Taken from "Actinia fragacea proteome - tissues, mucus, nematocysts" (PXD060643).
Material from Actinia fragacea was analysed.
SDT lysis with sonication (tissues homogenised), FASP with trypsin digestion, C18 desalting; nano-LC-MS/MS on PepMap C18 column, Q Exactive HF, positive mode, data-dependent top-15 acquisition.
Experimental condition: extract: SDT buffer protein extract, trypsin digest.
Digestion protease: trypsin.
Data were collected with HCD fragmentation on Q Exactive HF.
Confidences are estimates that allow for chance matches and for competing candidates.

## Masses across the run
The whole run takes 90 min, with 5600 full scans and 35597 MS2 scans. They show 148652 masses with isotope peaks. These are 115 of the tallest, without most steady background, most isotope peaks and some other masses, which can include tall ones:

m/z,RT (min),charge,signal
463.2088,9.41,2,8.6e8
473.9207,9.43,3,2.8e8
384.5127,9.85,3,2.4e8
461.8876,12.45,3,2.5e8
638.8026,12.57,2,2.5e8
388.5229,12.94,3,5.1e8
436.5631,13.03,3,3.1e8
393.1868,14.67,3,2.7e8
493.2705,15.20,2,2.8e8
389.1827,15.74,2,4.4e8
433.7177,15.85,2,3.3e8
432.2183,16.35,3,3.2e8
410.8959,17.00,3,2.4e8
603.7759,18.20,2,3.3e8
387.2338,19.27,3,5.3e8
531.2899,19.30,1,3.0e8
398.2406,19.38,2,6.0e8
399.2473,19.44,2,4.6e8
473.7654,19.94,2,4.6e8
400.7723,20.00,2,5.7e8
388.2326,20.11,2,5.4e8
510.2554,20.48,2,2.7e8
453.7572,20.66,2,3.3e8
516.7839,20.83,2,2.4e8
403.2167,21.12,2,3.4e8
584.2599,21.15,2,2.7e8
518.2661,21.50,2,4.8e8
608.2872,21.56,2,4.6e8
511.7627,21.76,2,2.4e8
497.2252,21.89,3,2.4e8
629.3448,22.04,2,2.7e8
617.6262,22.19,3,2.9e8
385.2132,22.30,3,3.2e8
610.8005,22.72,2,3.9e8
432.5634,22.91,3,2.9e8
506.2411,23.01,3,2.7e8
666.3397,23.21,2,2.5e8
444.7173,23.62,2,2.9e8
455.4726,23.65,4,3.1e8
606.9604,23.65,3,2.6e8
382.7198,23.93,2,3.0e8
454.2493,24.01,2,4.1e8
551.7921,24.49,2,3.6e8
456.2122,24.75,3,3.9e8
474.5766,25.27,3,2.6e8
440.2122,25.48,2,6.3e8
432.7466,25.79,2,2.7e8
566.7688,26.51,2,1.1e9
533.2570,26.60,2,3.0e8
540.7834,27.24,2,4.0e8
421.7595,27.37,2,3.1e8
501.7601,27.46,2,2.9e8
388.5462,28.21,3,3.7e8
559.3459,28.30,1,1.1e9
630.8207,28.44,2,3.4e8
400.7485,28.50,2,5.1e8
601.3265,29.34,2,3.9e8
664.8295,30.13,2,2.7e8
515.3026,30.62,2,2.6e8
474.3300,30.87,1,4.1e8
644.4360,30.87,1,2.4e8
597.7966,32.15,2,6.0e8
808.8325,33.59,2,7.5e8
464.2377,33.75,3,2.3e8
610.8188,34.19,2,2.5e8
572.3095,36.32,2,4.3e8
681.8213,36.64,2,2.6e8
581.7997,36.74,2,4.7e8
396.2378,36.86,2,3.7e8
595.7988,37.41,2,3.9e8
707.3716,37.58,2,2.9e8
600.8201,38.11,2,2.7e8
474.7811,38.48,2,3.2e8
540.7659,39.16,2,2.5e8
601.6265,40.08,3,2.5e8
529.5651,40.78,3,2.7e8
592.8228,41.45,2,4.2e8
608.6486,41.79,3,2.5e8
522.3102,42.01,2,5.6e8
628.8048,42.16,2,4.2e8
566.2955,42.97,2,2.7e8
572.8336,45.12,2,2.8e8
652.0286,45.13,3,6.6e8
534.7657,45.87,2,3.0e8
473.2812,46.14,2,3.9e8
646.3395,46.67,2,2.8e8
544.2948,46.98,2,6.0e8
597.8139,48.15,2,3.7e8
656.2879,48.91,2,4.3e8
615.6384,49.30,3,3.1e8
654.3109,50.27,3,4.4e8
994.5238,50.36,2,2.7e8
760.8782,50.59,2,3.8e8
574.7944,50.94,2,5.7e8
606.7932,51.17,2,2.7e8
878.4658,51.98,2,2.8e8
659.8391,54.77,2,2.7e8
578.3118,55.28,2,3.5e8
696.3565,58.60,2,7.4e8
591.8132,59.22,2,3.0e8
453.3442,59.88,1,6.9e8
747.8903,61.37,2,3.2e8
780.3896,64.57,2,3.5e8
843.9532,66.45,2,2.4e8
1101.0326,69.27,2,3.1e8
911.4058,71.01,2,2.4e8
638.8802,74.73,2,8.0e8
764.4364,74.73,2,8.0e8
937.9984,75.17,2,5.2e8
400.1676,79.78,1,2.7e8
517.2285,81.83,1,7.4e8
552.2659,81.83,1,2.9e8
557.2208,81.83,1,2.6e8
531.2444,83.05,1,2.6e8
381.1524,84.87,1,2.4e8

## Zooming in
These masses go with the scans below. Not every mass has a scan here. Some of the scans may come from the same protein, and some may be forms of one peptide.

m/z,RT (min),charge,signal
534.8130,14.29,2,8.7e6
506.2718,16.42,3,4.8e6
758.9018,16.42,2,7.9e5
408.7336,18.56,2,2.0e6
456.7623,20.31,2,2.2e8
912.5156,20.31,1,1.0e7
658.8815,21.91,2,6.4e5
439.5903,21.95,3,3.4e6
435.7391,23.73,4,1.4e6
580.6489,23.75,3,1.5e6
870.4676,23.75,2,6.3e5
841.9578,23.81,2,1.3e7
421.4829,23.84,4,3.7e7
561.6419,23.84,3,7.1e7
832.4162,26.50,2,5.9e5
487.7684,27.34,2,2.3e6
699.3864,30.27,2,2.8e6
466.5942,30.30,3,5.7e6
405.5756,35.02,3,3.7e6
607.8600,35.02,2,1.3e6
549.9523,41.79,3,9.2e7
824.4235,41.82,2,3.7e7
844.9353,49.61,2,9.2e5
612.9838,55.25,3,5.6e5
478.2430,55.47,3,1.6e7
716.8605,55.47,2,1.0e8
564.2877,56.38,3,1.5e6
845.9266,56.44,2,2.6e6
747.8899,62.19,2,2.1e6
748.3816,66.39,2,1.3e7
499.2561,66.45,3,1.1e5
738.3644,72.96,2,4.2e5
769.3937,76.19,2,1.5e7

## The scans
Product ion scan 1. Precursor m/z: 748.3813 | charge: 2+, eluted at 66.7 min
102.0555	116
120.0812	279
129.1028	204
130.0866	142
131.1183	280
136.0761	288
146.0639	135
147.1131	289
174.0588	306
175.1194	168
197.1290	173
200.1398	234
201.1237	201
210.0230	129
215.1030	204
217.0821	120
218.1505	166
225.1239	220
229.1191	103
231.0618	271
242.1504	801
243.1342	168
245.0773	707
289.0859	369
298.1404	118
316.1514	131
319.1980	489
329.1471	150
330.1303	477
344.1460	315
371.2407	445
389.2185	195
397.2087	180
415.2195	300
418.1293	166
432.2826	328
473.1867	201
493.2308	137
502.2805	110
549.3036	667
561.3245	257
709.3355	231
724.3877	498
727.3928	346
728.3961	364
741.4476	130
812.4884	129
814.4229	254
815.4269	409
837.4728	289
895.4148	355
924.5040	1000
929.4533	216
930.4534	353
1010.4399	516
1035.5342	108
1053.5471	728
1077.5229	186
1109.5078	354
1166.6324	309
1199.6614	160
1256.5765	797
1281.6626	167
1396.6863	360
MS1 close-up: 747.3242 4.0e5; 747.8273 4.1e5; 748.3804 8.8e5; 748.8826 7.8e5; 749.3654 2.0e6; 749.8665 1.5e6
Matches:
1. VN(+0.98)DLESLYEITAK | 99%
Source protein: Major antigen-like (LOC116302485, A0A6P8ILG1, Actinia tenebrosa)
Annotation:
147.1131: y(1)
218.1505: y(2)
319.1980: y(3)
432.2826: y(4)
561.3245: y(5)
724.3877: y(6)
837.4728: y(7)
924.5040: y(8)
1053.5471: y(9)
1166.6324: y(10)
1281.6626: y(11)
1396.6863: y(12)
215.1030: b(2)
330.1303: b(3)
129.1028: y(1)-H2O
130.0866: y(1)-NH3
200.1398: y(2)-H2O
201.1237: y(2)-NH3
1035.5342: y(9)-H2O
344.1460: internal-N(+0.98)DL
415.2195: internal-EITA
473.1867: internal-N(+0.98)DLE
493.2308: internal-ESLY
102.0555: Imm-E
136.0761: Imm-Y

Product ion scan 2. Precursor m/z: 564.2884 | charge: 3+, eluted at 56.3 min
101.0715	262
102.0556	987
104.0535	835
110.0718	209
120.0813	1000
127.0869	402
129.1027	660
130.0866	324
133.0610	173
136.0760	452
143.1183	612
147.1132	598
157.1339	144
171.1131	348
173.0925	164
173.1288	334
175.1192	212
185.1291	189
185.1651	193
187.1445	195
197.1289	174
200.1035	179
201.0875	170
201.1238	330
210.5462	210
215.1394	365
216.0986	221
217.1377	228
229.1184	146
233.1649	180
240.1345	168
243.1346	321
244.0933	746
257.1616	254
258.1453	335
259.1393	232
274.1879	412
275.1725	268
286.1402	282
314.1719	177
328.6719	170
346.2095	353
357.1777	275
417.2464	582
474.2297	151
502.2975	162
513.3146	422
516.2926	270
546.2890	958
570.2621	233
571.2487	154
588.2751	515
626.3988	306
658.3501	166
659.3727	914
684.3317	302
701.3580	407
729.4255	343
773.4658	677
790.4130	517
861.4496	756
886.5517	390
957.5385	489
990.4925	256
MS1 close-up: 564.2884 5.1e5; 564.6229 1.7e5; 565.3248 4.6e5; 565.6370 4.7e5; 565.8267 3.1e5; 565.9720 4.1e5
Matches:
1. (+43.01)-SKNTNLEAMLEAAQK | 85%
Source protein: Major antigen-like (LOC116302485, A0A6P8ILG1, Actinia tenebrosa)
Annotation:
147.1132: y(1)
275.1725: y(2)
346.2095: y(3)
417.2464: y(4)
546.2890: y(5)
659.3727: y(6)
790.4130: y(7)
861.4496: y(8)
990.4925: y(9)
259.1393: b(2)
474.2297: b(4)
588.2751: b(5)
701.3580: b(6)
129.1027: y(1)-H2O
130.0866: y(1)-NH3
257.1616: y(2)-H2O
258.1453: y(2)-NH3
570.2621: b(5)-H2O
571.2487: b(5)-NH3
684.3317: b(6)-NH3
314.1719: internal-LEA
357.1777: internal-NLE
101.0715: Imm-Q
102.0556: Imm-E
104.0535: Imm-M

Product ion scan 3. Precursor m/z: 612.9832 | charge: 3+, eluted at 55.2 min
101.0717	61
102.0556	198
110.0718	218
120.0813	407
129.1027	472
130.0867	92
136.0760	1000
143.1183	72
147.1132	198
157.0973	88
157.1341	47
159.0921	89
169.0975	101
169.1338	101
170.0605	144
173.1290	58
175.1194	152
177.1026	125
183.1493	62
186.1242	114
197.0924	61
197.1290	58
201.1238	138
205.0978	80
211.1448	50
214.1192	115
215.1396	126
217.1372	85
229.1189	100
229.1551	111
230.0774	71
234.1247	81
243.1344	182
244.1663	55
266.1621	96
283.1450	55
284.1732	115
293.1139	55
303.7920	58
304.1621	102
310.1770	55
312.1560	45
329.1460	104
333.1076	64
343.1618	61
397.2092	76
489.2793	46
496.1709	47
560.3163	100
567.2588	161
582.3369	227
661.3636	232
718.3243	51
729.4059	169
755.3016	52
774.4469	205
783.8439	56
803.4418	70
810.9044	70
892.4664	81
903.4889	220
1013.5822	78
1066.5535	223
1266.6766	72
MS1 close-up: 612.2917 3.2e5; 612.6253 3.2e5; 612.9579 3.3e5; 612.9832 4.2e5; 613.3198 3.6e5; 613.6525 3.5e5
Matches:
1. VNDLESLYEITAK(+57.02)ER | 90%
Source protein: Major antigen-like (LOC116302485, A0A6P8ILG1, Actinia tenebrosa)
Annotation:
175.1194: y(1)
304.1621: y(2)
489.2793: y(3)
560.3163: y(4)
661.3636: y(5)
774.4469: y(6)
903.4889: y(7)
1066.5535: y(8)
1266.6766: y(10)
214.1192: b(2)
329.1460: b(3)
197.0924: b(2)-NH3
186.1242: a(2)
343.1618: internal-NDL
102.0556: Imm-E
136.0760: Imm-Y

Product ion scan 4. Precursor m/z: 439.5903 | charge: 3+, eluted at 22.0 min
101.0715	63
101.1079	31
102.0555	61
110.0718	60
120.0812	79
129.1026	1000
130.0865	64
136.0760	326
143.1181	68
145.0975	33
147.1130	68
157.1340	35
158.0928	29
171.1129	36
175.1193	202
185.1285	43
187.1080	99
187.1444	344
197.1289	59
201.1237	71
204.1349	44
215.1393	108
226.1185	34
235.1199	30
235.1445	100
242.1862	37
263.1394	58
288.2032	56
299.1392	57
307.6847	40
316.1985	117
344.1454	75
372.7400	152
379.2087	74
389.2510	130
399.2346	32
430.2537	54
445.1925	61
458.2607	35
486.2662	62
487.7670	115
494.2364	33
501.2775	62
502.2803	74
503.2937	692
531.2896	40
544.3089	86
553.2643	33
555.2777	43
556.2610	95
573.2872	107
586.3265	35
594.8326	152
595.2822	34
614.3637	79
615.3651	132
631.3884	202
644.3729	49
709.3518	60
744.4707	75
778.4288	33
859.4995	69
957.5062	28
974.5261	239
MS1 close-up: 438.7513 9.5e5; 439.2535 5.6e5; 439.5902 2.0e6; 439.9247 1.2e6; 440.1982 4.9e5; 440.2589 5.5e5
Matches:
1. KTIDDLKNTIR | 99%
Source protein: Major antigen-like (LOC116302485, A0A6P8ILG1, Actinia tenebrosa)
Annotation:
175.1193: y(1)
288.2032: y(2)
389.2510: y(3)
503.2937: y(4)
631.3884: y(5)
316.1985: y(5) 2+
744.4707: y(6)
372.7400: y(6) 2+
859.4995: y(7)
430.2537: y(7) 2+
974.5261: y(8)
487.7670: y(8) 2+
544.3089: y(9) 2+
594.8326: y(10) 2+
458.2607: b(4)
573.2872: b(5)
158.0928: y(1)-NH3
486.2662: y(4)-NH3
614.3637: y(5)-NH3
307.6847: y(5)-NH3 2+
957.5062: y(8)-NH3
555.2777: b(5)-H2O
556.2610: b(5)-NH3
101.1079: a(1)
187.1444: internal-TI-CO
197.1289: internal-TI-H2O
215.1393: internal-TI
242.1862: internal-LK
344.1454: internal-IDD
445.1925: internal-TIDD

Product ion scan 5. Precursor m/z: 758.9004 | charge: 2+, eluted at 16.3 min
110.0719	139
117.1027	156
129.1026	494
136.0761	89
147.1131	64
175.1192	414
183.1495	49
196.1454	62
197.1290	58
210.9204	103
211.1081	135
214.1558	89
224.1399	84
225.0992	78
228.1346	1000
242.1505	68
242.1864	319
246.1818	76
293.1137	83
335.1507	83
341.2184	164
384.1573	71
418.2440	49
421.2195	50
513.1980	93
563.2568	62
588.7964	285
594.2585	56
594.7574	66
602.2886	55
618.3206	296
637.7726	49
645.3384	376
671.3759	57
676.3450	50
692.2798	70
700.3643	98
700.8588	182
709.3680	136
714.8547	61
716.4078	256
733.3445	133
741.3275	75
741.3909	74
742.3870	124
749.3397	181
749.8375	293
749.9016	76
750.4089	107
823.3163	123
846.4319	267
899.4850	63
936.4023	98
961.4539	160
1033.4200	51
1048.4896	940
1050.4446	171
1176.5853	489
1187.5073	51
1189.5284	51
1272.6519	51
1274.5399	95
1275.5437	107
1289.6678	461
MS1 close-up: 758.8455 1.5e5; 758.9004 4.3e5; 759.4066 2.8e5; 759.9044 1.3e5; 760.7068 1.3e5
Matches:
1. VQLKSDLDAEKDR | 99%
Source protein: Major antigen-like (LOC116302485, A0A6P8ILG1, Actinia tenebrosa)
Annotation:
175.1192: y(1)
418.2440: y(3)
618.3206: y(5)
733.3445: y(6)
846.4319: y(7)
961.4539: y(8)
1048.4896: y(9)
1176.5853: y(10)
588.7964: y(10) 2+
1289.6678: y(11)
645.3384: y(11) 2+
709.3680: y(12) 2+
228.1346: b(2)
341.2184: b(3)
671.3759: b(6)
899.4850: b(8)
1272.6519: y(11)-NH3
700.3643: y(12)-H2O 2+
700.8588: y(12)-NH3 2+
211.1081: b(2)-NH3
749.9016: prec-H2O 2+
214.1558: internal-QL-CO
242.1505: internal-QL
242.1864: internal-LK
750.4089: prec-H2O 2+ 13C

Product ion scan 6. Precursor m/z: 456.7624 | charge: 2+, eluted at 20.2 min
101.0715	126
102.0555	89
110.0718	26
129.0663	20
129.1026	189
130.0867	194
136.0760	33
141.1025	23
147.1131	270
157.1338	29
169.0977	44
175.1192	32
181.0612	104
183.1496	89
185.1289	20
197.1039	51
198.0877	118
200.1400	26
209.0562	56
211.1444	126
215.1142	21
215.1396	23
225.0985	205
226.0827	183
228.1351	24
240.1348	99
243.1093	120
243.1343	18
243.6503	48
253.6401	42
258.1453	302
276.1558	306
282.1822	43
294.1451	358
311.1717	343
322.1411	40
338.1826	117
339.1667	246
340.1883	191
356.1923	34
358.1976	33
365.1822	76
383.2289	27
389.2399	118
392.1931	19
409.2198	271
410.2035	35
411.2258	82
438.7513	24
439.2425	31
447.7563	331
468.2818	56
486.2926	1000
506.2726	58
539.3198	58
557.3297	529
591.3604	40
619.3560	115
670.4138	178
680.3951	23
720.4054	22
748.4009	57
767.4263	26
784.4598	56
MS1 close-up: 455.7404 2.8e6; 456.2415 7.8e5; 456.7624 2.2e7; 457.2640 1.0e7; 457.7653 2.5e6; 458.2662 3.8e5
Matches:
1. QNIAPLEK | 99%
Source protein: Major antigen-like (LOC116302485, A0A6P8ILG1, Actinia tenebrosa)
Annotation:
147.1131: y(1)
276.1558: y(2)
389.2399: y(3)
486.2926: y(4)
243.6503: y(4) 2+
557.3297: y(5)
670.4138: y(6)
784.4598: y(7)
243.1093: b(2)
356.1923: b(3)
129.1026: y(1)-H2O
130.0867: y(1)-NH3
258.1453: y(2)-H2O
468.2818: y(4)-H2O
539.3198: y(5)-H2O
767.4263: y(7)-NH3
225.0985: b(2)-H2O
226.0827: b(2)-NH3
338.1826: b(3)-H2O
339.1667: b(3)-NH3
409.2198: b(4)-H2O
410.2035: b(4)-NH3
506.2726: b(5)-H2O
619.3560: b(6)-H2O
748.4009: b(7)-H2O
101.0715: a(1)
215.1142: a(2)
447.7563: prec-H2O 2+
141.1025: internal-AP-CO
157.1338: internal-IA-CO
169.0977: internal-AP
183.1496: internal-PL-CO
185.1289: internal-IA
200.1400: internal-NI-CO
211.1444: internal-PL
215.1396: internal-LE-CO
228.1351: internal-NI
243.1343: internal-LE
282.1822: internal-IAP
340.1883: internal-PLE
411.2258: internal-APLE
102.0555: Imm-E

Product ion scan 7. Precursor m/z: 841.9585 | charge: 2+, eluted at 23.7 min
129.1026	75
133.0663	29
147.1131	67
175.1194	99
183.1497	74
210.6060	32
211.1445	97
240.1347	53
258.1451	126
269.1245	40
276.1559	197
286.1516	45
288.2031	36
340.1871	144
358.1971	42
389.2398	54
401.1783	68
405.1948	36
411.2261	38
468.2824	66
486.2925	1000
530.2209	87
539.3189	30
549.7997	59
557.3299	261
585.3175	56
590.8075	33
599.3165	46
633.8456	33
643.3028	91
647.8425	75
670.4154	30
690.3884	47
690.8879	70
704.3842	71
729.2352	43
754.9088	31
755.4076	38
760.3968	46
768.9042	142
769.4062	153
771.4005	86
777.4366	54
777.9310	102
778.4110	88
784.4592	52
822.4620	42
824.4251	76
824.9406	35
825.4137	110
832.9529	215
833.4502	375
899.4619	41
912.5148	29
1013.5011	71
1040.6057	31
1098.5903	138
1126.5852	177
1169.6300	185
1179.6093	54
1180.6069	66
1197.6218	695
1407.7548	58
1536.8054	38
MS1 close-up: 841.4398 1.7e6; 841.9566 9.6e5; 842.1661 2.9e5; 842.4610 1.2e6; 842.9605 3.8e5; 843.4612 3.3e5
Against scan 6, this peptide measures about 770.39 Da heavier. The peaks in common include scan 6's y(1), y(2), y(3), y(4), y(5), y(6) and y(7). Shifted by that mass: that scan's b(2) to 1013.5011 (b(8) here), b(3) to 1126.5852 (b(9) here).
Matches:
1. ERDELKQNIAPLEK | 99%
Source protein: Major antigen-like (LOC116302485, A0A6P8ILG1, Actinia tenebrosa)
Annotation:
147.1131: y(1)
276.1559: y(2)
389.2398: y(3)
486.2925: y(4)
557.3299: y(5)
670.4154: y(6)
784.4592: y(7)
912.5148: y(8)
1040.6057: y(9)
777.4366: y(13) 2+
286.1516: b(2)
401.1783: b(3)
530.2209: b(4)
643.3028: b(5)
771.4005: b(6)
899.4619: b(7)
1013.5011: b(8)
1126.5852: b(9)
1197.6218: b(10)
599.3165: b(10) 2+
647.8425: b(11) 2+
1407.7548: b(12)
704.3842: b(12) 2+
1536.8054: b(13)
768.9042: b(13) 2+
129.1026: y(1)-H2O
258.1451: y(2)-H2O
468.2824: y(4)-H2O
539.3189: y(5)-H2O
269.1245: b(2)-NH3
1179.6093: b(10)-H2O
1180.6069: b(10)-NH3
590.8075: b(10)-NH3 2+
760.3968: b(13)-NH3 2+
1098.5903: a(9)
1169.6300: a(10)
832.9529: prec-H2O 2+
833.4502: prec-NH3 2+
183.1497: internal-PL-CO
211.1445: internal-PL
340.1871: internal-PLE
411.2261: internal-APLE
769.4062: b(13) 2+ 13C

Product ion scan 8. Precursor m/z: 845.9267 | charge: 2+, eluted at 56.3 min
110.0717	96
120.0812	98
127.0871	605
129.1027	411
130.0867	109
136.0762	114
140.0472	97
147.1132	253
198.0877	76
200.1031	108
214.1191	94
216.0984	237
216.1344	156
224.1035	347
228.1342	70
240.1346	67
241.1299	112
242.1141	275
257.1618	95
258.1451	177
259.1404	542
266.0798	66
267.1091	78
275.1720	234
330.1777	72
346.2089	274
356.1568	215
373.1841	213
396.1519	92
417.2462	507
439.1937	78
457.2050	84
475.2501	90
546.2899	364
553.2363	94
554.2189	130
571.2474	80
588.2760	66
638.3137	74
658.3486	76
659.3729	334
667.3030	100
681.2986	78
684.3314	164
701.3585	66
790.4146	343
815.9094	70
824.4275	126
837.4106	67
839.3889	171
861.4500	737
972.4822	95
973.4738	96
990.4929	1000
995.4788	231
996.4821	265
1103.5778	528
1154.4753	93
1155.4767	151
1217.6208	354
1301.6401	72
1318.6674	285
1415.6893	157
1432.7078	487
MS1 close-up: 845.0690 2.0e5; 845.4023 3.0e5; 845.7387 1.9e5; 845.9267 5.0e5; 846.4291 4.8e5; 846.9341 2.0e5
The same neutral mass as scan 2, at another charge and at about the same time. Recurring here: that scan's y(2), y(3), y(4), y(5), y(6), y(7), y(8) and y(9).
Matches:
1. (+43.01)-SKNTNLEAMLEAAQK | 70%
2. SK(+43.01)NTNLEAMLEAAQK | 20%
The peaks do not settle the modification site.
Source protein: Major antigen-like (LOC116302485, A0A6P8ILG1, Actinia tenebrosa)
Annotation for the leading candidate:
147.1132: y(1)
275.1720: y(2)
346.2089: y(3)
417.2462: y(4)
546.2899: y(5)
659.3729: y(6)
790.4146: y(7)
861.4500: y(8)
990.4929: y(9)
1103.5778: y(10)
1217.6208: y(11)
1318.6674: y(12)
1432.7078: y(13)
259.1404: b(2)
373.1841: b(3)
588.2760: b(5)
701.3585: b(6)
129.1027: y(1)-H2O
130.0867: y(1)-NH3
257.1618: y(2)-H2O
258.1451: y(2)-NH3
972.4822: y(9)-H2O
973.4738: y(9)-NH3
1301.6401: y(12)-NH3
1415.6893: y(13)-NH3
241.1299: b(2)-H2O
242.1141: b(2)-NH3
356.1568: b(3)-NH3
457.2050: b(4)-NH3
571.2474: b(5)-NH3
684.3314: b(6)-NH3
837.4106: prec-NH3 2+
198.0877: internal-NT-H2O
200.1031: internal-AQ
216.0984: internal-NT
228.1342: internal-NL

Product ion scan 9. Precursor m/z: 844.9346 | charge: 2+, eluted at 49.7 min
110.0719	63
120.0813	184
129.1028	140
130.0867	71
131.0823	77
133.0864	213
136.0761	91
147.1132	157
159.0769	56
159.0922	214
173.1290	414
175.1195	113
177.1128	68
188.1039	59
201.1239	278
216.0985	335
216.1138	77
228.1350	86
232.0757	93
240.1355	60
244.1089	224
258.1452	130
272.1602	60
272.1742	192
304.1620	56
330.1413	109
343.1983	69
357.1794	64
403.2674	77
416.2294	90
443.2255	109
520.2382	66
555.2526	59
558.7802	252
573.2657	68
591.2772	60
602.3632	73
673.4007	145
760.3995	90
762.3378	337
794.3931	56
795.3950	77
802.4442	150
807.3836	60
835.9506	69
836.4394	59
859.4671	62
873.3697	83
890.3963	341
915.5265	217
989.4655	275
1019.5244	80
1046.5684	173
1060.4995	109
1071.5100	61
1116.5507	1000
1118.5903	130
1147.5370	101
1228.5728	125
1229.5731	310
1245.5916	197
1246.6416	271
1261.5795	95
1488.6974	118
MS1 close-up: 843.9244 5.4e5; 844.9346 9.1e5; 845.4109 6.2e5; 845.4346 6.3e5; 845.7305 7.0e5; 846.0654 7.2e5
Matches:
1. NTNLEAMLEAAQK(+57.02)AK | 75%
Source protein: Major antigen-like (LOC116302485, A0A6P8ILG1, Actinia tenebrosa), if the peptide is right
Annotation:
147.1132: y(1)
403.2674: y(3)
602.3632: y(5)
673.4007: y(6)
802.4442: y(7)
915.5265: y(8)
1046.5684: y(9)
1246.6416: y(11)
216.0985: b(2)
330.1413: b(3)
443.2255: b(4)
129.1028: y(1)-H2O
130.0867: y(1)-NH3
201.1239: y(2)-NH3
188.1039: a(2)
357.1794: internal-NLE

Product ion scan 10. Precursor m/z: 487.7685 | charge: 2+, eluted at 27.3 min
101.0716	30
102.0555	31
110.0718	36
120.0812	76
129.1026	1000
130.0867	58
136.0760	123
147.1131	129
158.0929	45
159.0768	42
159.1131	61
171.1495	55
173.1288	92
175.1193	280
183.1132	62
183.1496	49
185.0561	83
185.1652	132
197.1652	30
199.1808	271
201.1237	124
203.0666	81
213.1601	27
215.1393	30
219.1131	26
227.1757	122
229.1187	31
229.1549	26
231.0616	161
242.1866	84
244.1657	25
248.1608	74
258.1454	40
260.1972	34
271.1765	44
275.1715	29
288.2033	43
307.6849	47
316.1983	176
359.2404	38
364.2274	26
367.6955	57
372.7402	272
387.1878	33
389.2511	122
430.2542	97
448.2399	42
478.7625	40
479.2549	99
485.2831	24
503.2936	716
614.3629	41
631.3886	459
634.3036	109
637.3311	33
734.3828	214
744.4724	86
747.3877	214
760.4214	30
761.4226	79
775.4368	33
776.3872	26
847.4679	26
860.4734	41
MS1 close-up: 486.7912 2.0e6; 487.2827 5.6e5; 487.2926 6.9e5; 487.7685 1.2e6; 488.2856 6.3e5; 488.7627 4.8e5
Against scan 4, the neutral mass is about 342.23 Da lighter. Shared peaks include scan 4's y(2), y(3), y(4), y(5), y(5) 2+, y(6), y(6) 2+ and y(7) 2+. Moved by the same mass: that scan's b(5) to 231.0616 (b(2) here).
Matches:
1. DDLKNTIR | 99%
Source protein: Major antigen-like (LOC116302485, A0A6P8ILG1, Actinia tenebrosa)
Annotation:
175.1193: y(1)
288.2033: y(2)
389.2511: y(3)
503.2936: y(4)
631.3886: y(5)
316.1983: y(5) 2+
744.4724: y(6)
372.7402: y(6) 2+
430.2542: y(7) 2+
231.0616: b(2)
158.0929: y(1)-NH3
271.1765: y(2)-NH3
485.2831: y(4)-H2O
614.3629: y(5)-NH3
307.6849: y(5)-NH3 2+
364.2274: y(6)-NH3 2+
203.0666: a(2)
478.7625: prec-H2O 2+
479.2549: prec-NH3 2+
201.1237: internal-DL-CO
215.1393: internal-TI
229.1187: internal-DL
242.1866: internal-LK

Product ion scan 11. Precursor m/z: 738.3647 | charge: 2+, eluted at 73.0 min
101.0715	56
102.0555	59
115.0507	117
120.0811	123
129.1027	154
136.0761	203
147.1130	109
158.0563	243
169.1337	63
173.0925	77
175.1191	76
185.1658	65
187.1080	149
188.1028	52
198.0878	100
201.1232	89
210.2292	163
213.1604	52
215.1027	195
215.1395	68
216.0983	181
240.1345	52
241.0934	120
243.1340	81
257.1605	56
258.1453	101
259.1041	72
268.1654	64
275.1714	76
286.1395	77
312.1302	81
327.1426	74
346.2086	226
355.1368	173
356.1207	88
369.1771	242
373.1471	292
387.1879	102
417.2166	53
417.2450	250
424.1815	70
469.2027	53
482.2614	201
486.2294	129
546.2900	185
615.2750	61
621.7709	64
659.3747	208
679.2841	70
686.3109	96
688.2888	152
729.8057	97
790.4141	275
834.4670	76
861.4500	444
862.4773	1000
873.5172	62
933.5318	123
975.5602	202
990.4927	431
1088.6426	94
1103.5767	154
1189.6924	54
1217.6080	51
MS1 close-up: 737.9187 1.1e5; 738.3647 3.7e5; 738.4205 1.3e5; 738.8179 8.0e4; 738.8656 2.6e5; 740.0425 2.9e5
Against scan 2, this peptide measures about 215.13 Da lighter. Shared peaks include that scan's y(2), y(3), y(4), y(5), y(6), y(7), y(8) and y(9). Moved by the same mass: that scan's b(4) to 259.1041 (b(2) here), b(5) to 373.1471 (b(3) here), b(6) to 486.2294 (b(4) here).
Matches:
1. (+43.01)-NTNLEAMLEAAQK | 90%
Source protein: Major antigen-like (LOC116302485, A0A6P8ILG1, Actinia tenebrosa)
Annotation:
147.1130: y(1)
275.1714: y(2)
346.2086: y(3)
417.2450: y(4)
546.2900: y(5)
659.3747: y(6)
790.4141: y(7)
861.4500: y(8)
990.4927: y(9)
1103.5767: y(10)
158.0563: b(1)
259.1041: b(2)
373.1471: b(3)
486.2294: b(4)
615.2750: b(5)
686.3109: b(6)
129.1027: y(1)-H2O
257.1605: y(2)-H2O
258.1453: y(2)-NH3
241.0934: b(2)-H2O
355.1368: b(3)-H2O
356.1207: b(3)-NH3
469.2027: b(4)-NH3
188.1028: internal-TN-CO
198.0878: internal-TN-H2O
215.1395: internal-LE-CO
216.0983: internal-TN
243.1340: internal-LE
101.0715: Imm-Q
102.0555: Imm-E

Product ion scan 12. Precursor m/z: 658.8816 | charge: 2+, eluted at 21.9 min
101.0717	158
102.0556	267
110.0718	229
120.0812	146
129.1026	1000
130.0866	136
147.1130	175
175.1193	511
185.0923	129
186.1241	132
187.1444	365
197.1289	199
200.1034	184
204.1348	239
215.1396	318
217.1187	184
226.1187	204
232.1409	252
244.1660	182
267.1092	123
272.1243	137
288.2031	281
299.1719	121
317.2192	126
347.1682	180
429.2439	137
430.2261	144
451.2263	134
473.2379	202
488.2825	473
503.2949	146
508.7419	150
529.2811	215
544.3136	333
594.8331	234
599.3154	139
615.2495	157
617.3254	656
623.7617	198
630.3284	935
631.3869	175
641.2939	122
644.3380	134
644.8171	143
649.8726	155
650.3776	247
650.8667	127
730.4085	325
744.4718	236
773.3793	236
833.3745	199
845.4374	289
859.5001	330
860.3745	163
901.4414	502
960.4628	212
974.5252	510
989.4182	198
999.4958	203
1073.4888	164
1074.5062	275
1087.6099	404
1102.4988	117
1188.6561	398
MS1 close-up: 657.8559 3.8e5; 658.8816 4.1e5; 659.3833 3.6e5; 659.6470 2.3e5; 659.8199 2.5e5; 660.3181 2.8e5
Same neutral mass as scan 4, in a different charge state and at about the same time. Shared peaks include scan 4's y(2), y(4), y(5), y(6), y(7), y(8), y(9) 2+ and y(10) 2+.
Matches:
1. KTIDDLKNTIR | 99%
Source protein: Major antigen-like (LOC116302485, A0A6P8ILG1, Actinia tenebrosa)
Annotation:
175.1193: y(1)
288.2031: y(2)
503.2949: y(4)
631.3869: y(5)
744.4718: y(6)
859.5001: y(7)
974.5252: y(8)
1087.6099: y(9)
544.3136: y(9) 2+
1188.6561: y(10)
594.8331: y(10) 2+
649.8726: prec-H2O 2+

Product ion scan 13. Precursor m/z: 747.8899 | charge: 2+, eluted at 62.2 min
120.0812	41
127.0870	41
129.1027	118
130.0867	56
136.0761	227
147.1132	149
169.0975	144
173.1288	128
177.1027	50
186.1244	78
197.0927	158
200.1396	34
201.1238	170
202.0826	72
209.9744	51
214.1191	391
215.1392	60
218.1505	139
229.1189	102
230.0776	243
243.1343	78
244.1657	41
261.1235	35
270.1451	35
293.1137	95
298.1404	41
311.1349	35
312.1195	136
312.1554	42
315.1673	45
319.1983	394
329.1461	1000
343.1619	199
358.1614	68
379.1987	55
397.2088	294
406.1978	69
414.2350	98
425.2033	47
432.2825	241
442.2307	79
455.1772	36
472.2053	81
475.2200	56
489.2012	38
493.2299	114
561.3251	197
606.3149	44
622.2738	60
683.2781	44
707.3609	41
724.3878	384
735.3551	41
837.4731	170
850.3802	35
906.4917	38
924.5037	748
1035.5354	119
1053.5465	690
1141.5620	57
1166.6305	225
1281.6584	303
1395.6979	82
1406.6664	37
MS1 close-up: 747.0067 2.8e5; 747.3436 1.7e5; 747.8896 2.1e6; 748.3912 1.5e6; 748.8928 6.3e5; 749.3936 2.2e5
Against scan 1, this peptide measures about 0.98 Da lighter. The peaks in common include that scan's y(4), y(5), y(6), y(7), y(8), y(9), y(10) and y(11). Shifted by that mass: that scan's b(2) to 214.1191, b(3) to 329.1461, y(12) to 1395.6979.
Matches:
1. VNDLESLYEITAK | 99%
Source protein: Major antigen-like (LOC116302485, A0A6P8ILG1, Actinia tenebrosa)
Annotation:
147.1132: y(1)
218.1505: y(2)
319.1983: y(3)
432.2825: y(4)
561.3251: y(5)
724.3878: y(6)
837.4731: y(7)
924.5037: y(8)
1053.5465: y(9)
1166.6305: y(10)
1281.6584: y(11)
1395.6979: y(12)
214.1191: b(2)
329.1461: b(3)
442.2307: b(4)
129.1027: y(1)-H2O
130.0867: y(1)-NH3
200.1396: y(2)-H2O
201.1238: y(2)-NH3
707.3609: y(6)-NH3
906.4917: y(8)-H2O
1035.5354: y(9)-H2O
197.0927: b(2)-NH3
311.1349: b(3)-H2O
312.1195: b(3)-NH3
425.2033: b(4)-NH3
186.1244: a(2)
414.2350: a(4)
202.0826: internal-ND-CO
215.1392: internal-IT
229.1189: internal-DL
230.0776: internal-ND
243.1343: internal-LE
293.1137: internal-YE
343.1619: internal-NDL
358.1614: internal-DLE
406.1978: internal-LYE
472.2053: internal-NDLE
493.2299: internal-ESLY
136.0761: Imm-Y

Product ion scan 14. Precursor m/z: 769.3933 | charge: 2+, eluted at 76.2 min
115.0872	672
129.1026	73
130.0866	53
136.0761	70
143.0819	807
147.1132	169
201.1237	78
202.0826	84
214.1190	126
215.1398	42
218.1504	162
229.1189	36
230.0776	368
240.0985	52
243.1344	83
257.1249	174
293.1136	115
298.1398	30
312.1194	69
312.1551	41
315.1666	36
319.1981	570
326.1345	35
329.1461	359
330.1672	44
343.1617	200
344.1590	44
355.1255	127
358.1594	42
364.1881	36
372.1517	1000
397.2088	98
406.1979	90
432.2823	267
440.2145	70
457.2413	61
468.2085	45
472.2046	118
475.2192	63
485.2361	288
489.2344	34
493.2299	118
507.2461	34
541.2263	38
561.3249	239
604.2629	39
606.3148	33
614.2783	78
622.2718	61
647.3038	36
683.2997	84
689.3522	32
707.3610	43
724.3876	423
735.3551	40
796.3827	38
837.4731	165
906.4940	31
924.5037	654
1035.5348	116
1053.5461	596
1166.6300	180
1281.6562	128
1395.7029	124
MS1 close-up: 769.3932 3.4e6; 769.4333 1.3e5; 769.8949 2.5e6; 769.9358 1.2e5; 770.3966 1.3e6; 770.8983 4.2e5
Relative to scan 13, the neutral mass is about 43.01 Da heavier. The peaks in common include that scan's y(5), y(6), y(7), y(8), y(9), y(10), y(11) and y(12). Shifted by that mass: scan 13's b(2) to 257.1249, b(3) to 372.1517, b(4) to 485.2361.
Matches:
1. (+43.01)-VNDLESLYEITAK | 70%
Source protein: Major antigen-like (LOC116302485, A0A6P8ILG1, Actinia tenebrosa), if the peptide is right
Annotation:
147.1132: y(1)
218.1504: y(2)
319.1981: y(3)
432.2823: y(4)
561.3249: y(5)
724.3876: y(6)
837.4731: y(7)
924.5037: y(8)
1053.5461: y(9)
1166.6300: y(10)
1281.6562: y(11)
1395.7029: y(12)
143.0819: b(1)
257.1249: b(2)
372.1517: b(3)
485.2361: b(4)
614.2783: b(5)
129.1026: y(1)-H2O
130.0866: y(1)-NH3
201.1237: y(2)-NH3
707.3610: y(6)-NH3
906.4940: y(8)-H2O
1035.5348: y(9)-H2O
689.3522: y(12)-H2O 2+
240.0985: b(2)-NH3
355.1255: b(3)-NH3
468.2085: b(4)-NH3
683.2997: b(6)-H2O
796.3827: b(7)-H2O
115.0872: a(1)
344.1590: a(3)
457.2413: a(4)
202.0826: internal-ND-CO
215.1398: internal-IT
229.1189: internal-DL
230.0776: internal-ND
243.1344: internal-LE
293.1136: internal-YE
312.1551: internal-LES-H2O
330.1672: internal-LES
343.1617: internal-NDL
358.1594: internal-DLE
364.1881: internal-SLY
406.1979: internal-LYE
472.2046: internal-NDLE
493.2299: internal-ESLY
507.2461: internal-YEIT
136.0761: Imm-Y

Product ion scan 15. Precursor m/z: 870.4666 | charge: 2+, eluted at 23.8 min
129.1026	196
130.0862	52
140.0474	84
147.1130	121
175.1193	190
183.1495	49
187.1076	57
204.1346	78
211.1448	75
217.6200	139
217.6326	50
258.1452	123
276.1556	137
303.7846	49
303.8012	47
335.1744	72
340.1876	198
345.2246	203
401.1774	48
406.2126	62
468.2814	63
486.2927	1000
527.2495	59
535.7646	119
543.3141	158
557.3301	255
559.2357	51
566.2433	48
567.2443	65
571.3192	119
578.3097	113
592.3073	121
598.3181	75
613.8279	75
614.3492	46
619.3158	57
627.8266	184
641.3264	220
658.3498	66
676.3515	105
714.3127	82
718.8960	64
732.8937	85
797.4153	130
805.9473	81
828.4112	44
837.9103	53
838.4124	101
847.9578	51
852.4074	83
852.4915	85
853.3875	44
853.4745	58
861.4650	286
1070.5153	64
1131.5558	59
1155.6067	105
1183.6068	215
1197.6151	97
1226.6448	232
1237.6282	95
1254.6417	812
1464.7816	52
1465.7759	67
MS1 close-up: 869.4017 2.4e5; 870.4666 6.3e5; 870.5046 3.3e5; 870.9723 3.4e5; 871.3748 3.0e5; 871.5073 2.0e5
Against scan 7, this peptide measures about 57.02 Da heavier. Recurring here: scan 7's b(3), y(1), y(2), y(4) and y(5). Shifted by that mass, divided by the ion's charge: that scan's b(8) to 1070.5153, b(9) to 1183.6068, b(10) to 1254.6417, b(10) 2+ to 627.8266, b(11) 2+ to 676.3515.
Matches:
1. ERDELK(+57.02)QNIAPLEK | 70%
Source protein: Major antigen-like (LOC116302485, A0A6P8ILG1, Actinia tenebrosa), if the peptide is right
Annotation:
147.1130: y(1)
276.1556: y(2)
486.2927: y(4)
557.3301: y(5)
805.9473: y(13) 2+
401.1774: b(3)
1070.5153: b(8)
535.7646: b(8) 2+
1183.6068: b(9)
592.3073: b(9) 2+
1254.6417: b(10)
627.8266: b(10) 2+
676.3515: b(11) 2+
1464.7816: b(12)
732.8937: b(12) 2+
797.4153: b(13) 2+
129.1026: y(1)-H2O
130.0862: y(1)-NH3
258.1452: y(2)-H2O
468.2814: y(4)-H2O
718.8960: y(12)-H2O 2+
527.2495: b(8)-NH3 2+
1237.6282: b(10)-NH3
619.3158: b(10)-NH3 2+
1155.6067: a(9)
1226.6448: a(10)
861.4650: prec-H2O 2+
183.1495: internal-PL-CO
211.1448: internal-PL
340.1876: internal-PLE
1465.7759: b(12) 13C

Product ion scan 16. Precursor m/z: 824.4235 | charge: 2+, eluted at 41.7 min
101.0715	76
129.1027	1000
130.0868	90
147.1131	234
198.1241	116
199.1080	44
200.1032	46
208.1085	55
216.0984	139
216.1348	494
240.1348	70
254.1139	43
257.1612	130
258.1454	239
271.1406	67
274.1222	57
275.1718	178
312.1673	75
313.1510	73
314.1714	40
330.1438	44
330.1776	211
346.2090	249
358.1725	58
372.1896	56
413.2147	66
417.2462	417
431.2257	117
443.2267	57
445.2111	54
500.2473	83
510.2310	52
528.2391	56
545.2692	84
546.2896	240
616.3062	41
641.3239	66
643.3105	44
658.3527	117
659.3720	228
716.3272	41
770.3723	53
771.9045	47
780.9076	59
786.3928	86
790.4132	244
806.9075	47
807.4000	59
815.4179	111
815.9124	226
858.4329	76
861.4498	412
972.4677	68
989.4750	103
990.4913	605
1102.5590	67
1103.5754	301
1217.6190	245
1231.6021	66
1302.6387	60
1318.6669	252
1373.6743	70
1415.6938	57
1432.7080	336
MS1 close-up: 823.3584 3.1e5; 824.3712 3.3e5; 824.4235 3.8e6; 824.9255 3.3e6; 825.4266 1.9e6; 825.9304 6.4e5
Relative to scan 2, the neutral mass is about 43.01 Da lighter. The peaks in common include that scan's y(2), y(3), y(4), y(5), y(6), y(7), y(8) and y(9). Moved by the same mass: that scan's b(2) to 216.1348, b(4) to 431.2257, b(5) to 545.2692, b(6) to 658.3527.
Matches:
1. SKNTNLEAMLEAAQK | 99%
Source protein: Major antigen-like (LOC116302485, A0A6P8ILG1, Actinia tenebrosa)
Annotation:
147.1131: y(1)
275.1718: y(2)
346.2090: y(3)
417.2462: y(4)
546.2896: y(5)
659.3720: y(6)
790.4132: y(7)
861.4498: y(8)
990.4913: y(9)
1103.5754: y(10)
1217.6190: y(11)
1318.6669: y(12)
1432.7080: y(13)
780.9076: y(14) 2+
216.1348: b(2)
330.1776: b(3)
431.2257: b(4)
545.2692: b(5)
658.3527: b(6)
858.4329: b(8)
989.4750: b(9)
1102.5590: b(10)
1231.6021: b(11)
616.3062: b(11) 2+
1302.6387: b(12)
1373.6743: b(13)
129.1027: y(1)-H2O
130.0868: y(1)-NH3
257.1612: y(2)-H2O
258.1454: y(2)-NH3
1415.6938: y(13)-NH3
771.9045: y(14)-H2O 2+
198.1241: b(2)-H2O
199.1080: b(2)-NH3
312.1673: b(3)-H2O
313.1510: b(3)-NH3
413.2147: b(4)-H2O
528.2391: b(5)-NH3
641.3239: b(6)-NH3
770.3723: b(7)-NH3
643.3105: b(12)-NH3 2+
815.4179: prec-H2O 2+
815.9124: prec-NH3 2+
200.1032: internal-AQ
216.0984: internal-NT
271.1406: internal-AAQ
314.1714: internal-LEA
330.1438: internal-NTN
443.2267: internal-NTNL
445.2111: internal-LEAM
101.0715: Imm-Q

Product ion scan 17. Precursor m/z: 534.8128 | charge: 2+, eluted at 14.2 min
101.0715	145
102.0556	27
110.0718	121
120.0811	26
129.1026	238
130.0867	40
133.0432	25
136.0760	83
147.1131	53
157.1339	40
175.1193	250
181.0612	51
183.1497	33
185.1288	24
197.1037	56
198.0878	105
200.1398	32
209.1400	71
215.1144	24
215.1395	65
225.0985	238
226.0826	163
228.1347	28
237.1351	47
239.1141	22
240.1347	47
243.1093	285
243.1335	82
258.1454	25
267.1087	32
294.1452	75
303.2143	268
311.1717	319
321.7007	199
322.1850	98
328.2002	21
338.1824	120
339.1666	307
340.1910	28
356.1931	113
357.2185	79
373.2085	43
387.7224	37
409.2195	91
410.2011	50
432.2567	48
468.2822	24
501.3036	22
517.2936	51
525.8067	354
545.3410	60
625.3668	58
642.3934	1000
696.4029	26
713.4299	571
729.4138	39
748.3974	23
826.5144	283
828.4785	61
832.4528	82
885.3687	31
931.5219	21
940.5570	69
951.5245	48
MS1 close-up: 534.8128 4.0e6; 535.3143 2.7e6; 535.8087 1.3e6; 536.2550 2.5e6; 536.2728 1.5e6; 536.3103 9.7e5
Relative to scan 6, this peptide measures about 156.10 Da heavier. Shared peaks include scan 6's b(2) and b(3). Moved by the same mass, divided by the ion's charge: that scan's y(1) to 303.2143 (y(2) here), y(2) to 432.2567 (y(3) here), y(3) to 545.3410 (y(4) here), y(4) to 642.3934 (y(5) here), y(4) 2+ to 321.7007 (y(5) 2+ here).
Matches:
1. QNIAPLEKR | 99%
Source protein: Major antigen-like (LOC116302485, A0A6P8ILG1, Actinia tenebrosa)
Annotation:
175.1193: y(1)
303.2143: y(2)
432.2567: y(3)
545.3410: y(4)
642.3934: y(5)
321.7007: y(5) 2+
713.4299: y(6)
357.2185: y(6) 2+
826.5144: y(7)
940.5570: y(8)
243.1093: b(2)
356.1931: b(3)
625.3668: y(5)-NH3
696.4029: y(6)-NH3
225.0985: b(2)-H2O
226.0826: b(2)-NH3
338.1824: b(3)-H2O
339.1666: b(3)-NH3
409.2195: b(4)-H2O
410.2011: b(4)-NH3
748.3974: b(7)-H2O
101.0715: a(1)
215.1144: a(2)
328.2002: a(3)
525.8067: prec-H2O 2+
157.1339: internal-IA-CO
185.1288: internal-IA
200.1398: internal-NI-CO
228.1347: internal-NI
240.1347: internal-EK-H2O
258.1454: internal-EK
468.2822: internal-PLEK
102.0556: Imm-E
Probably co-isolated: IEVVEKPEK [z=2] - y(1) 147.1131, b(2) 243.1335, y(3) 373.2085, y(4) 501.3036, y(6) 729.4138, y(7) 828.4785

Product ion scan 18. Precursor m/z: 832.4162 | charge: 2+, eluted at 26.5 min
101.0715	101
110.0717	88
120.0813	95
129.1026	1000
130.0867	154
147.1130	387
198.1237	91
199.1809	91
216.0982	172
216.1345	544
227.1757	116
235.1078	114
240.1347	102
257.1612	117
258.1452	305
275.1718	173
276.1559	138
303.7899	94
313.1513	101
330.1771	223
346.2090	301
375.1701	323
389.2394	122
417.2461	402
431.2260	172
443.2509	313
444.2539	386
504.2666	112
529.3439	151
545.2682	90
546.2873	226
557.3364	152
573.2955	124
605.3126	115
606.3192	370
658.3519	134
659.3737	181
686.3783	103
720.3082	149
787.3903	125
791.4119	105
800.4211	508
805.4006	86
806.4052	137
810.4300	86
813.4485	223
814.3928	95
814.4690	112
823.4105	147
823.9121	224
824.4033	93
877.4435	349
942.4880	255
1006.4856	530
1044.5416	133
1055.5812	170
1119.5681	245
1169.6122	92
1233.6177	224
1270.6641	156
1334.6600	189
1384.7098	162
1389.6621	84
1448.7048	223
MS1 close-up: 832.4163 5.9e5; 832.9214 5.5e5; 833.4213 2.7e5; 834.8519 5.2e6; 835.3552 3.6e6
Against scan 16, the neutral mass is about 15.99 Da heavier. Recurring here: scan 16's b(5), b(6), y(1), y(2), y(3), y(4), y(5) and y(6). Shifted by that mass: scan 16's b(13) to 1389.6621, y(7) to 806.4052, y(8) to 877.4435, y(9) to 1006.4856, y(10) to 1119.5681.
Matches:
1. SKNTNLEAM(+15.99)LEAAQK | 90%
Source protein: Major antigen-like (LOC116302485, A0A6P8ILG1, Actinia tenebrosa)
Annotation:
147.1130: y(1)
275.1718: y(2)
346.2090: y(3)
417.2461: y(4)
546.2873: y(5)
659.3737: y(6)
806.4052: y(7)
877.4435: y(8)
1006.4856: y(9)
1119.5681: y(10)
1233.6177: y(11)
1334.6600: y(12)
1448.7048: y(13)
216.1345: b(2)
330.1771: b(3)
431.2260: b(4)
545.2682: b(5)
658.3519: b(6)
787.3903: b(7)
1389.6621: b(13)
129.1026: y(1)-H2O
130.0867: y(1)-NH3
257.1612: y(2)-H2O
258.1452: y(2)-NH3
813.4485: y(8)-CH4SO
942.4880: y(9)-CH4SO
1169.6122: y(11)-CH4SO
1270.6641: y(12)-CH4SO
1384.7098: y(13)-CH4SO
198.1237: b(2)-H2O
313.1513: b(3)-NH3
800.4211: prec-CH4SO 2+
823.4105: prec-H2O 2+
823.9121: prec-NH3 2+
216.0982: internal-NT
101.0715: Imm-Q

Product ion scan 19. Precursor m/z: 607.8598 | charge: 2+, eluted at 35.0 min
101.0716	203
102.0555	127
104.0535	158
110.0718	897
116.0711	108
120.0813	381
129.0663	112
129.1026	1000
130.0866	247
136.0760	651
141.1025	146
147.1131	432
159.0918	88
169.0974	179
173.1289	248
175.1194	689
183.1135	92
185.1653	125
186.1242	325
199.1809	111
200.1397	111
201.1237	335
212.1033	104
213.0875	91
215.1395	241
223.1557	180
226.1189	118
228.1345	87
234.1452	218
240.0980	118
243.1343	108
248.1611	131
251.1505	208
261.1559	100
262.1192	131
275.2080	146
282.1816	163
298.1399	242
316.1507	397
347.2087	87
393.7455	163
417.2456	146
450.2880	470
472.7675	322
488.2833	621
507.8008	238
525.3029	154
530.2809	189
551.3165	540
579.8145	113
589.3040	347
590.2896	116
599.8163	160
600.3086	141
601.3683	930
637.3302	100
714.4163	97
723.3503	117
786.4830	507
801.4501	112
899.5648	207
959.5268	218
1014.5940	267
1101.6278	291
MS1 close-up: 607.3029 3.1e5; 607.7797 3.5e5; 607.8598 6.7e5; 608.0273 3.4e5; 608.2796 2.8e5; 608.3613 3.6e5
Matches:
1. ISDLK(+57.02)IALER | 90%
Source protein: Major antigen-like (LOC116302485, A0A6P8ILG1, Actinia tenebrosa)
Annotation:
175.1194: y(1)
417.2456: y(3)
488.2833: y(4)
601.3683: y(5)
786.4830: y(6)
393.7455: y(6) 2+
899.5648: y(7)
450.2880: y(7) 2+
1014.5940: y(8)
507.8008: y(8) 2+
1101.6278: y(9)
551.3165: y(9) 2+
201.1237: b(2)
316.1507: b(3)
183.1135: b(2)-H2O
298.1399: b(3)-H2O
173.1289: a(2)
102.0555: Imm-E

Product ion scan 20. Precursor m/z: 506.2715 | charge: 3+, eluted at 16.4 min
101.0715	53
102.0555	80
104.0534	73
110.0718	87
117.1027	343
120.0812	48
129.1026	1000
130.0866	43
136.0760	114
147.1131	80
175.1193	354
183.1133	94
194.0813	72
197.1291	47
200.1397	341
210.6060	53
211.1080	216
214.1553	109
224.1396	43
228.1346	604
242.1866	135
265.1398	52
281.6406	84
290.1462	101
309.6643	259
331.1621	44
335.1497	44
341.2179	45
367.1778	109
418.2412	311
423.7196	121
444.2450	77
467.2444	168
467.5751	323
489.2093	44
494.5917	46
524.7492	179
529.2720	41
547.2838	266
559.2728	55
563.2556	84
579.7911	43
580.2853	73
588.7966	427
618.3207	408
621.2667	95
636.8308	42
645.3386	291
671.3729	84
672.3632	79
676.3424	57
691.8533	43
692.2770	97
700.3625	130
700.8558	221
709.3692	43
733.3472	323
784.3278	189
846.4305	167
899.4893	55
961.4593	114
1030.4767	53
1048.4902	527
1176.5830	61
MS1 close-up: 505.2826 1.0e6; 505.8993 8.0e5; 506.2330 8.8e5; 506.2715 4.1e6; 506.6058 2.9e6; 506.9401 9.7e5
The same neutral mass as scan 5, in a different charge state and at about the same time. Shared peaks include that scan's y(6), y(7), y(8), y(9), y(10), y(10) 2+, y(11) 2+ and y(12) 2+.
Matches:
1. VQLKSDLDAEKDR | 99%
Source protein: Major antigen-like (LOC116302485, A0A6P8ILG1, Actinia tenebrosa)
Annotation:
175.1193: y(1)
290.1462: y(2)
418.2412: y(3)
547.2838: y(4)
618.3207: y(5)
309.6643: y(5) 2+
733.3472: y(6)
367.1778: y(6) 2+
846.4305: y(7)
423.7196: y(7) 2+
961.4593: y(8)
1048.4902: y(9)
524.7492: y(9) 2+
1176.5830: y(10)
588.7966: y(10) 2+
645.3386: y(11) 2+
709.3692: y(12) 2+
228.1346: b(2)
341.2179: b(3)
671.3729: b(6)
899.4893: b(8)
529.2720: y(4)-H2O
265.1398: y(4)-H2O 2+
1030.4767: y(9)-H2O
579.7911: y(10)-H2O 2+
580.2853: y(10)-NH3 2+
636.8308: y(11)-NH3 2+
700.3625: y(12)-H2O 2+
700.8558: y(12)-NH3 2+
211.1080: b(2)-NH3
200.1397: a(2)
242.1866: internal-LK
331.1621: internal-KSD
444.2450: internal-LKSD
101.0715: Imm-Q
102.0555: Imm-E

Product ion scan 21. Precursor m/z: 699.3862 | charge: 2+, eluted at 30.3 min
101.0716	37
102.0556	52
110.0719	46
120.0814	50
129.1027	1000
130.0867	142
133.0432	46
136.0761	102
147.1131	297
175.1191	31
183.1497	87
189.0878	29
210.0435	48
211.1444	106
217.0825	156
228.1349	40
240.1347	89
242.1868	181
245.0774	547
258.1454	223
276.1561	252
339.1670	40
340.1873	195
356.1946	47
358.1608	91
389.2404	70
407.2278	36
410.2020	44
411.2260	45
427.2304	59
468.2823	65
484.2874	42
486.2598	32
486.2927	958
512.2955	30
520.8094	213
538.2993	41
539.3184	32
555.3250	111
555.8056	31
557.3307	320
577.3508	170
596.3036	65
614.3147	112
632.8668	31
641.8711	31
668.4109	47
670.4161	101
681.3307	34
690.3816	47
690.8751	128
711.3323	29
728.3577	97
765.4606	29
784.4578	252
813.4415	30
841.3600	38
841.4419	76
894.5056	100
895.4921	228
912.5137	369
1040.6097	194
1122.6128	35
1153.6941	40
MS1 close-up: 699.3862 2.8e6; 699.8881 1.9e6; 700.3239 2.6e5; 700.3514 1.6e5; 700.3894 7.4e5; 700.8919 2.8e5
Relative to scan 7, the neutral mass is about 285.14 Da lighter. Recurring here: that scan's y(2), y(3), y(4), y(5), y(6), y(7), y(8) and y(9). Shifted by that mass: scan 7's b(4) to 245.0774 (b(2) here), b(5) to 358.1608 (b(3) here), b(6) to 486.2598 (b(4) here), b(7) to 614.3147 (b(5) here), b(8) to 728.3577 (b(6) here).
Matches:
1. DELKQNIAPLEK | 99%
Source protein: Major antigen-like (LOC116302485, A0A6P8ILG1, Actinia tenebrosa)
Annotation:
147.1131: y(1)
276.1561: y(2)
389.2404: y(3)
486.2927: y(4)
557.3307: y(5)
670.4161: y(6)
784.4578: y(7)
912.5137: y(8)
1040.6097: y(9)
520.8094: y(9) 2+
1153.6941: y(10)
577.3508: y(10) 2+
641.8711: y(11) 2+
245.0774: b(2)
358.1608: b(3)
486.2598: b(4)
614.3147: b(5)
728.3577: b(6)
841.4419: b(7)
1122.6128: b(10)
129.1027: y(1)-H2O
130.0867: y(1)-NH3
258.1454: y(2)-H2O
468.2823: y(4)-H2O
539.3184: y(5)-H2O
894.5056: y(8)-H2O
895.4921: y(8)-NH3
512.2955: y(9)-NH3 2+
632.8668: y(11)-H2O 2+
596.3036: b(5)-H2O
711.3323: b(6)-NH3
217.0825: a(2)
813.4415: a(7)
690.3816: prec-H2O 2+
690.8751: prec-NH3 2+
183.1497: internal-PL-CO
211.1444: internal-PL
228.1349: internal-NI
242.1868: internal-LK
340.1873: internal-PLE
356.1946: internal-QNI
411.2260: internal-APLE
427.2304: internal-QNIA
484.2874: internal-LKQN
101.0716: Imm-Q
102.0556: Imm-E

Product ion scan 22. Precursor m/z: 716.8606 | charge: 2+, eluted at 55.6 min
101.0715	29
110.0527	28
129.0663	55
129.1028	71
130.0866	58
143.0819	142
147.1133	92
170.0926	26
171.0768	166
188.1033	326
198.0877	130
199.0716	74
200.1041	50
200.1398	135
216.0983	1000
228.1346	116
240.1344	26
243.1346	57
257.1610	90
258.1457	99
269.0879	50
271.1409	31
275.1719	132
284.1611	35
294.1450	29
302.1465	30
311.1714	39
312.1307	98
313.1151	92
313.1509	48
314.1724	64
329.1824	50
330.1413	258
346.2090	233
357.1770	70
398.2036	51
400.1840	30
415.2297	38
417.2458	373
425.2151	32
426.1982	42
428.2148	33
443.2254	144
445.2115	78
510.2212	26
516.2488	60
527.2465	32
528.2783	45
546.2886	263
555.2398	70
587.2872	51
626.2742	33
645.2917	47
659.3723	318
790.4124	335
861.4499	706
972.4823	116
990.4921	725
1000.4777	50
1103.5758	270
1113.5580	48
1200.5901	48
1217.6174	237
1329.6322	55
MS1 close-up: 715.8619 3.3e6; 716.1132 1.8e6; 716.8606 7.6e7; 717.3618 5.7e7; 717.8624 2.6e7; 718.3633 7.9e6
Compared with scan 11, this peptide measures about 43.01 Da lighter. Recurring here: that scan's y(3), y(4), y(5), y(6), y(7), y(8), y(9) and y(10). Shifted by that mass: scan 11's b(2) to 216.0983, b(3) to 330.1413, b(4) to 443.2254.
Matches:
1. NTNLEAMLEAAQK | 99%
Source protein: Major antigen-like (LOC116302485, A0A6P8ILG1, Actinia tenebrosa)
Annotation:
147.1133: y(1)
275.1719: y(2)
346.2090: y(3)
417.2458: y(4)
546.2886: y(5)
659.3723: y(6)
790.4124: y(7)
861.4499: y(8)
990.4921: y(9)
1103.5758: y(10)
1217.6174: y(11)
216.0983: b(2)
330.1413: b(3)
443.2254: b(4)
129.1028: y(1)-H2O
130.0866: y(1)-NH3
257.1610: y(2)-H2O
258.1457: y(2)-NH3
329.1824: y(3)-NH3
528.2783: y(5)-H2O
972.4823: y(9)-H2O
1200.5901: y(11)-NH3
198.0877: b(2)-H2O
199.0716: b(2)-NH3
312.1307: b(3)-H2O
313.1151: b(3)-NH3
425.2151: b(4)-H2O
426.1982: b(4)-NH3
555.2398: b(5)-NH3
626.2742: b(6)-NH3
188.1033: a(2)
302.1465: a(3)
415.2297: a(4)
143.0819: internal-AA
200.1041: internal-AQ
200.1398: internal-NL-CO
228.1346: internal-NL
243.1346: internal-LE
271.1409: internal-AAQ
314.1724: internal-LEA
357.1770: internal-NLE
400.1840: internal-EAAQ
428.2148: internal-NLEA
445.2115: internal-LEAM
101.0715: Imm-Q

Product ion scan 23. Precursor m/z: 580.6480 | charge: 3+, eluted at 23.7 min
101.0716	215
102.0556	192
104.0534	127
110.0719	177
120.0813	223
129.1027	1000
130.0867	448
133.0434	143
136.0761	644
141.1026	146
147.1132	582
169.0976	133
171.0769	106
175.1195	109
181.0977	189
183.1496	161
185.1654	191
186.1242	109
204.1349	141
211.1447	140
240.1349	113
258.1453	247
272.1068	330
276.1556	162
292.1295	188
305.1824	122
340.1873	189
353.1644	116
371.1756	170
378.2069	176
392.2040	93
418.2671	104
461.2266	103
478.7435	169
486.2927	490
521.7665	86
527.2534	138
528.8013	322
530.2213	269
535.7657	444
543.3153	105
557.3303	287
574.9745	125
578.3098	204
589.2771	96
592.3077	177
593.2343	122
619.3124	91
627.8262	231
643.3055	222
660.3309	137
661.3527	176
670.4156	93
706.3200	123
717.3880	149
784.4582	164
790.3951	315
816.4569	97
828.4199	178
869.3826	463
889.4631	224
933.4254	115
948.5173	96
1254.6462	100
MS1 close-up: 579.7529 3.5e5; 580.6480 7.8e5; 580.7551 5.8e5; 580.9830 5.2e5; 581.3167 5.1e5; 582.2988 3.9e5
Compared with scan 7, this peptide measures about 57.02 Da heavier. The peaks in common include scan 7's b(4), b(5), y(1), y(2), y(4), y(5), y(6) and y(7). Moved by the same mass, divided by the ion's charge: that scan's b(6) to 828.4199, b(10) to 1254.6462, b(10) 2+ to 627.8262.
Matches:
1. ERDELK(+57.02)QNIAPLEK | 90%
Source protein: Major antigen-like (LOC116302485, A0A6P8ILG1, Actinia tenebrosa)
Annotation:
147.1132: y(1)
276.1556: y(2)
486.2927: y(4)
557.3303: y(5)
670.4156: y(6)
784.4582: y(7)
530.2213: b(4)
643.3055: b(5)
828.4199: b(6)
478.7435: b(7) 2+
535.7657: b(8) 2+
592.3077: b(9) 2+
1254.6462: b(10)
627.8262: b(10) 2+
129.1027: y(1)-H2O
130.0867: y(1)-NH3
258.1453: y(2)-H2O
527.2534: b(8)-NH3 2+
619.3124: b(10)-NH3 2+
102.0556: a(1)
574.9745: prec-NH3 3+
340.1873: internal-PLE
101.0716: Imm-Q

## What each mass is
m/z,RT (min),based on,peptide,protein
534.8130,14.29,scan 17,QNIAPLEKR,Major antigen-like (A0A6P8ILG1)
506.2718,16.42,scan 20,VQLKSDLDAEKDR,Major antigen-like (A0A6P8ILG1)
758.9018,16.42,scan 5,VQLKSDLDAEKDR,Major antigen-like (A0A6P8ILG1)
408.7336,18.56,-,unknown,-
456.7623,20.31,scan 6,QNIAPLEK,Major antigen-like (A0A6P8ILG1)
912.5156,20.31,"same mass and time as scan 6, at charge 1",QNIAPLEK,Major antigen-like (A0A6P8ILG1)
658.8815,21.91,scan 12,KTIDDLKNTIR,Major antigen-like (A0A6P8ILG1)
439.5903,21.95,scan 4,KTIDDLKNTIR,Major antigen-like (A0A6P8ILG1)
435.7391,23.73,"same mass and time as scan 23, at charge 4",ERDELK(+57.02)QNIAPLEK,Major antigen-like (A0A6P8ILG1)
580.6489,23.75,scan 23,ERDELK(+57.02)QNIAPLEK,Major antigen-like (A0A6P8ILG1)
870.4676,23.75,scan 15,ERDELK(+57.02)QNIAPLEK (uncertain),"Major antigen-like (A0A6P8ILG1), if the peptide is right"
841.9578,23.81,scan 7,ERDELKQNIAPLEK,Major antigen-like (A0A6P8ILG1)
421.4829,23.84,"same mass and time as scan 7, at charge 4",ERDELKQNIAPLEK,Major antigen-like (A0A6P8ILG1)
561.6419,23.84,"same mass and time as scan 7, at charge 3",ERDELKQNIAPLEK,Major antigen-like (A0A6P8ILG1)
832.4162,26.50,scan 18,SKNTNLEAM(+15.99)LEAAQK,Major antigen-like (A0A6P8ILG1)
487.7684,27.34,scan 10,DDLKNTIR,Major antigen-like (A0A6P8ILG1)
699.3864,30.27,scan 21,DELKQNIAPLEK,Major antigen-like (A0A6P8ILG1)
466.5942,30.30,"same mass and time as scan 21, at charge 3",DELKQNIAPLEK,Major antigen-like (A0A6P8ILG1)
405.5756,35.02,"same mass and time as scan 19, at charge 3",ISDLK(+57.02)IALER,Major antigen-like (A0A6P8ILG1)
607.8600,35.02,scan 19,ISDLK(+57.02)IALER,Major antigen-like (A0A6P8ILG1)
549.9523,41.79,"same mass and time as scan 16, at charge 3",SKNTNLEAMLEAAQK,Major antigen-like (A0A6P8ILG1)
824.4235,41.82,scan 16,SKNTNLEAMLEAAQK,Major antigen-like (A0A6P8ILG1)
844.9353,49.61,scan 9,NTNLEAMLEAAQK(+57.02)AK (uncertain),"Major antigen-like (A0A6P8ILG1), if the peptide is right"
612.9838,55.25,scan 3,VNDLESLYEITAK(+57.02)ER,Major antigen-like (A0A6P8ILG1)
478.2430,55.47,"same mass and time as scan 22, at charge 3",NTNLEAMLEAAQK,Major antigen-like (A0A6P8ILG1)
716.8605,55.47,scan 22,NTNLEAMLEAAQK,Major antigen-like (A0A6P8ILG1)
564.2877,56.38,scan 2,(+43.01)-SKNTNLEAMLEAAQK,Major antigen-like (A0A6P8ILG1)
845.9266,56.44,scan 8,(+43.01)-SKNTNLEAMLEAAQK (site uncertain),Major antigen-like (A0A6P8ILG1)
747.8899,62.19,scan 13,VNDLESLYEITAK,Major antigen-like (A0A6P8ILG1)
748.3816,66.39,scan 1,VN(+0.98)DLESLYEITAK,Major antigen-like (A0A6P8ILG1)
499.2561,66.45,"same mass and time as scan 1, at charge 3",VN(+0.98)DLESLYEITAK,Major antigen-like (A0A6P8ILG1)
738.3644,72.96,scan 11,(+43.01)-NTNLEAMLEAAQK,Major antigen-like (A0A6P8ILG1)
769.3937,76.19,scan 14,(+43.01)-VNDLESLYEITAK (uncertain),"Major antigen-like (A0A6P8ILG1), if the peptide is right"

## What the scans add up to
- Scans 1, 2, 3, 4, 5, 6, 7, 8, 10, 11, 12, 13, 16, 17, 18, 19, 20, 21, 22 and 23: 12 peptides of Major antigen-like (LOC116302485, A0A6P8ILG1, Actinia tenebrosa). These scans cover residues 460-497, 514-528, 531-543 and 577-587 of its 2835 residues. Scans 9, 14 and 15 may belong here too.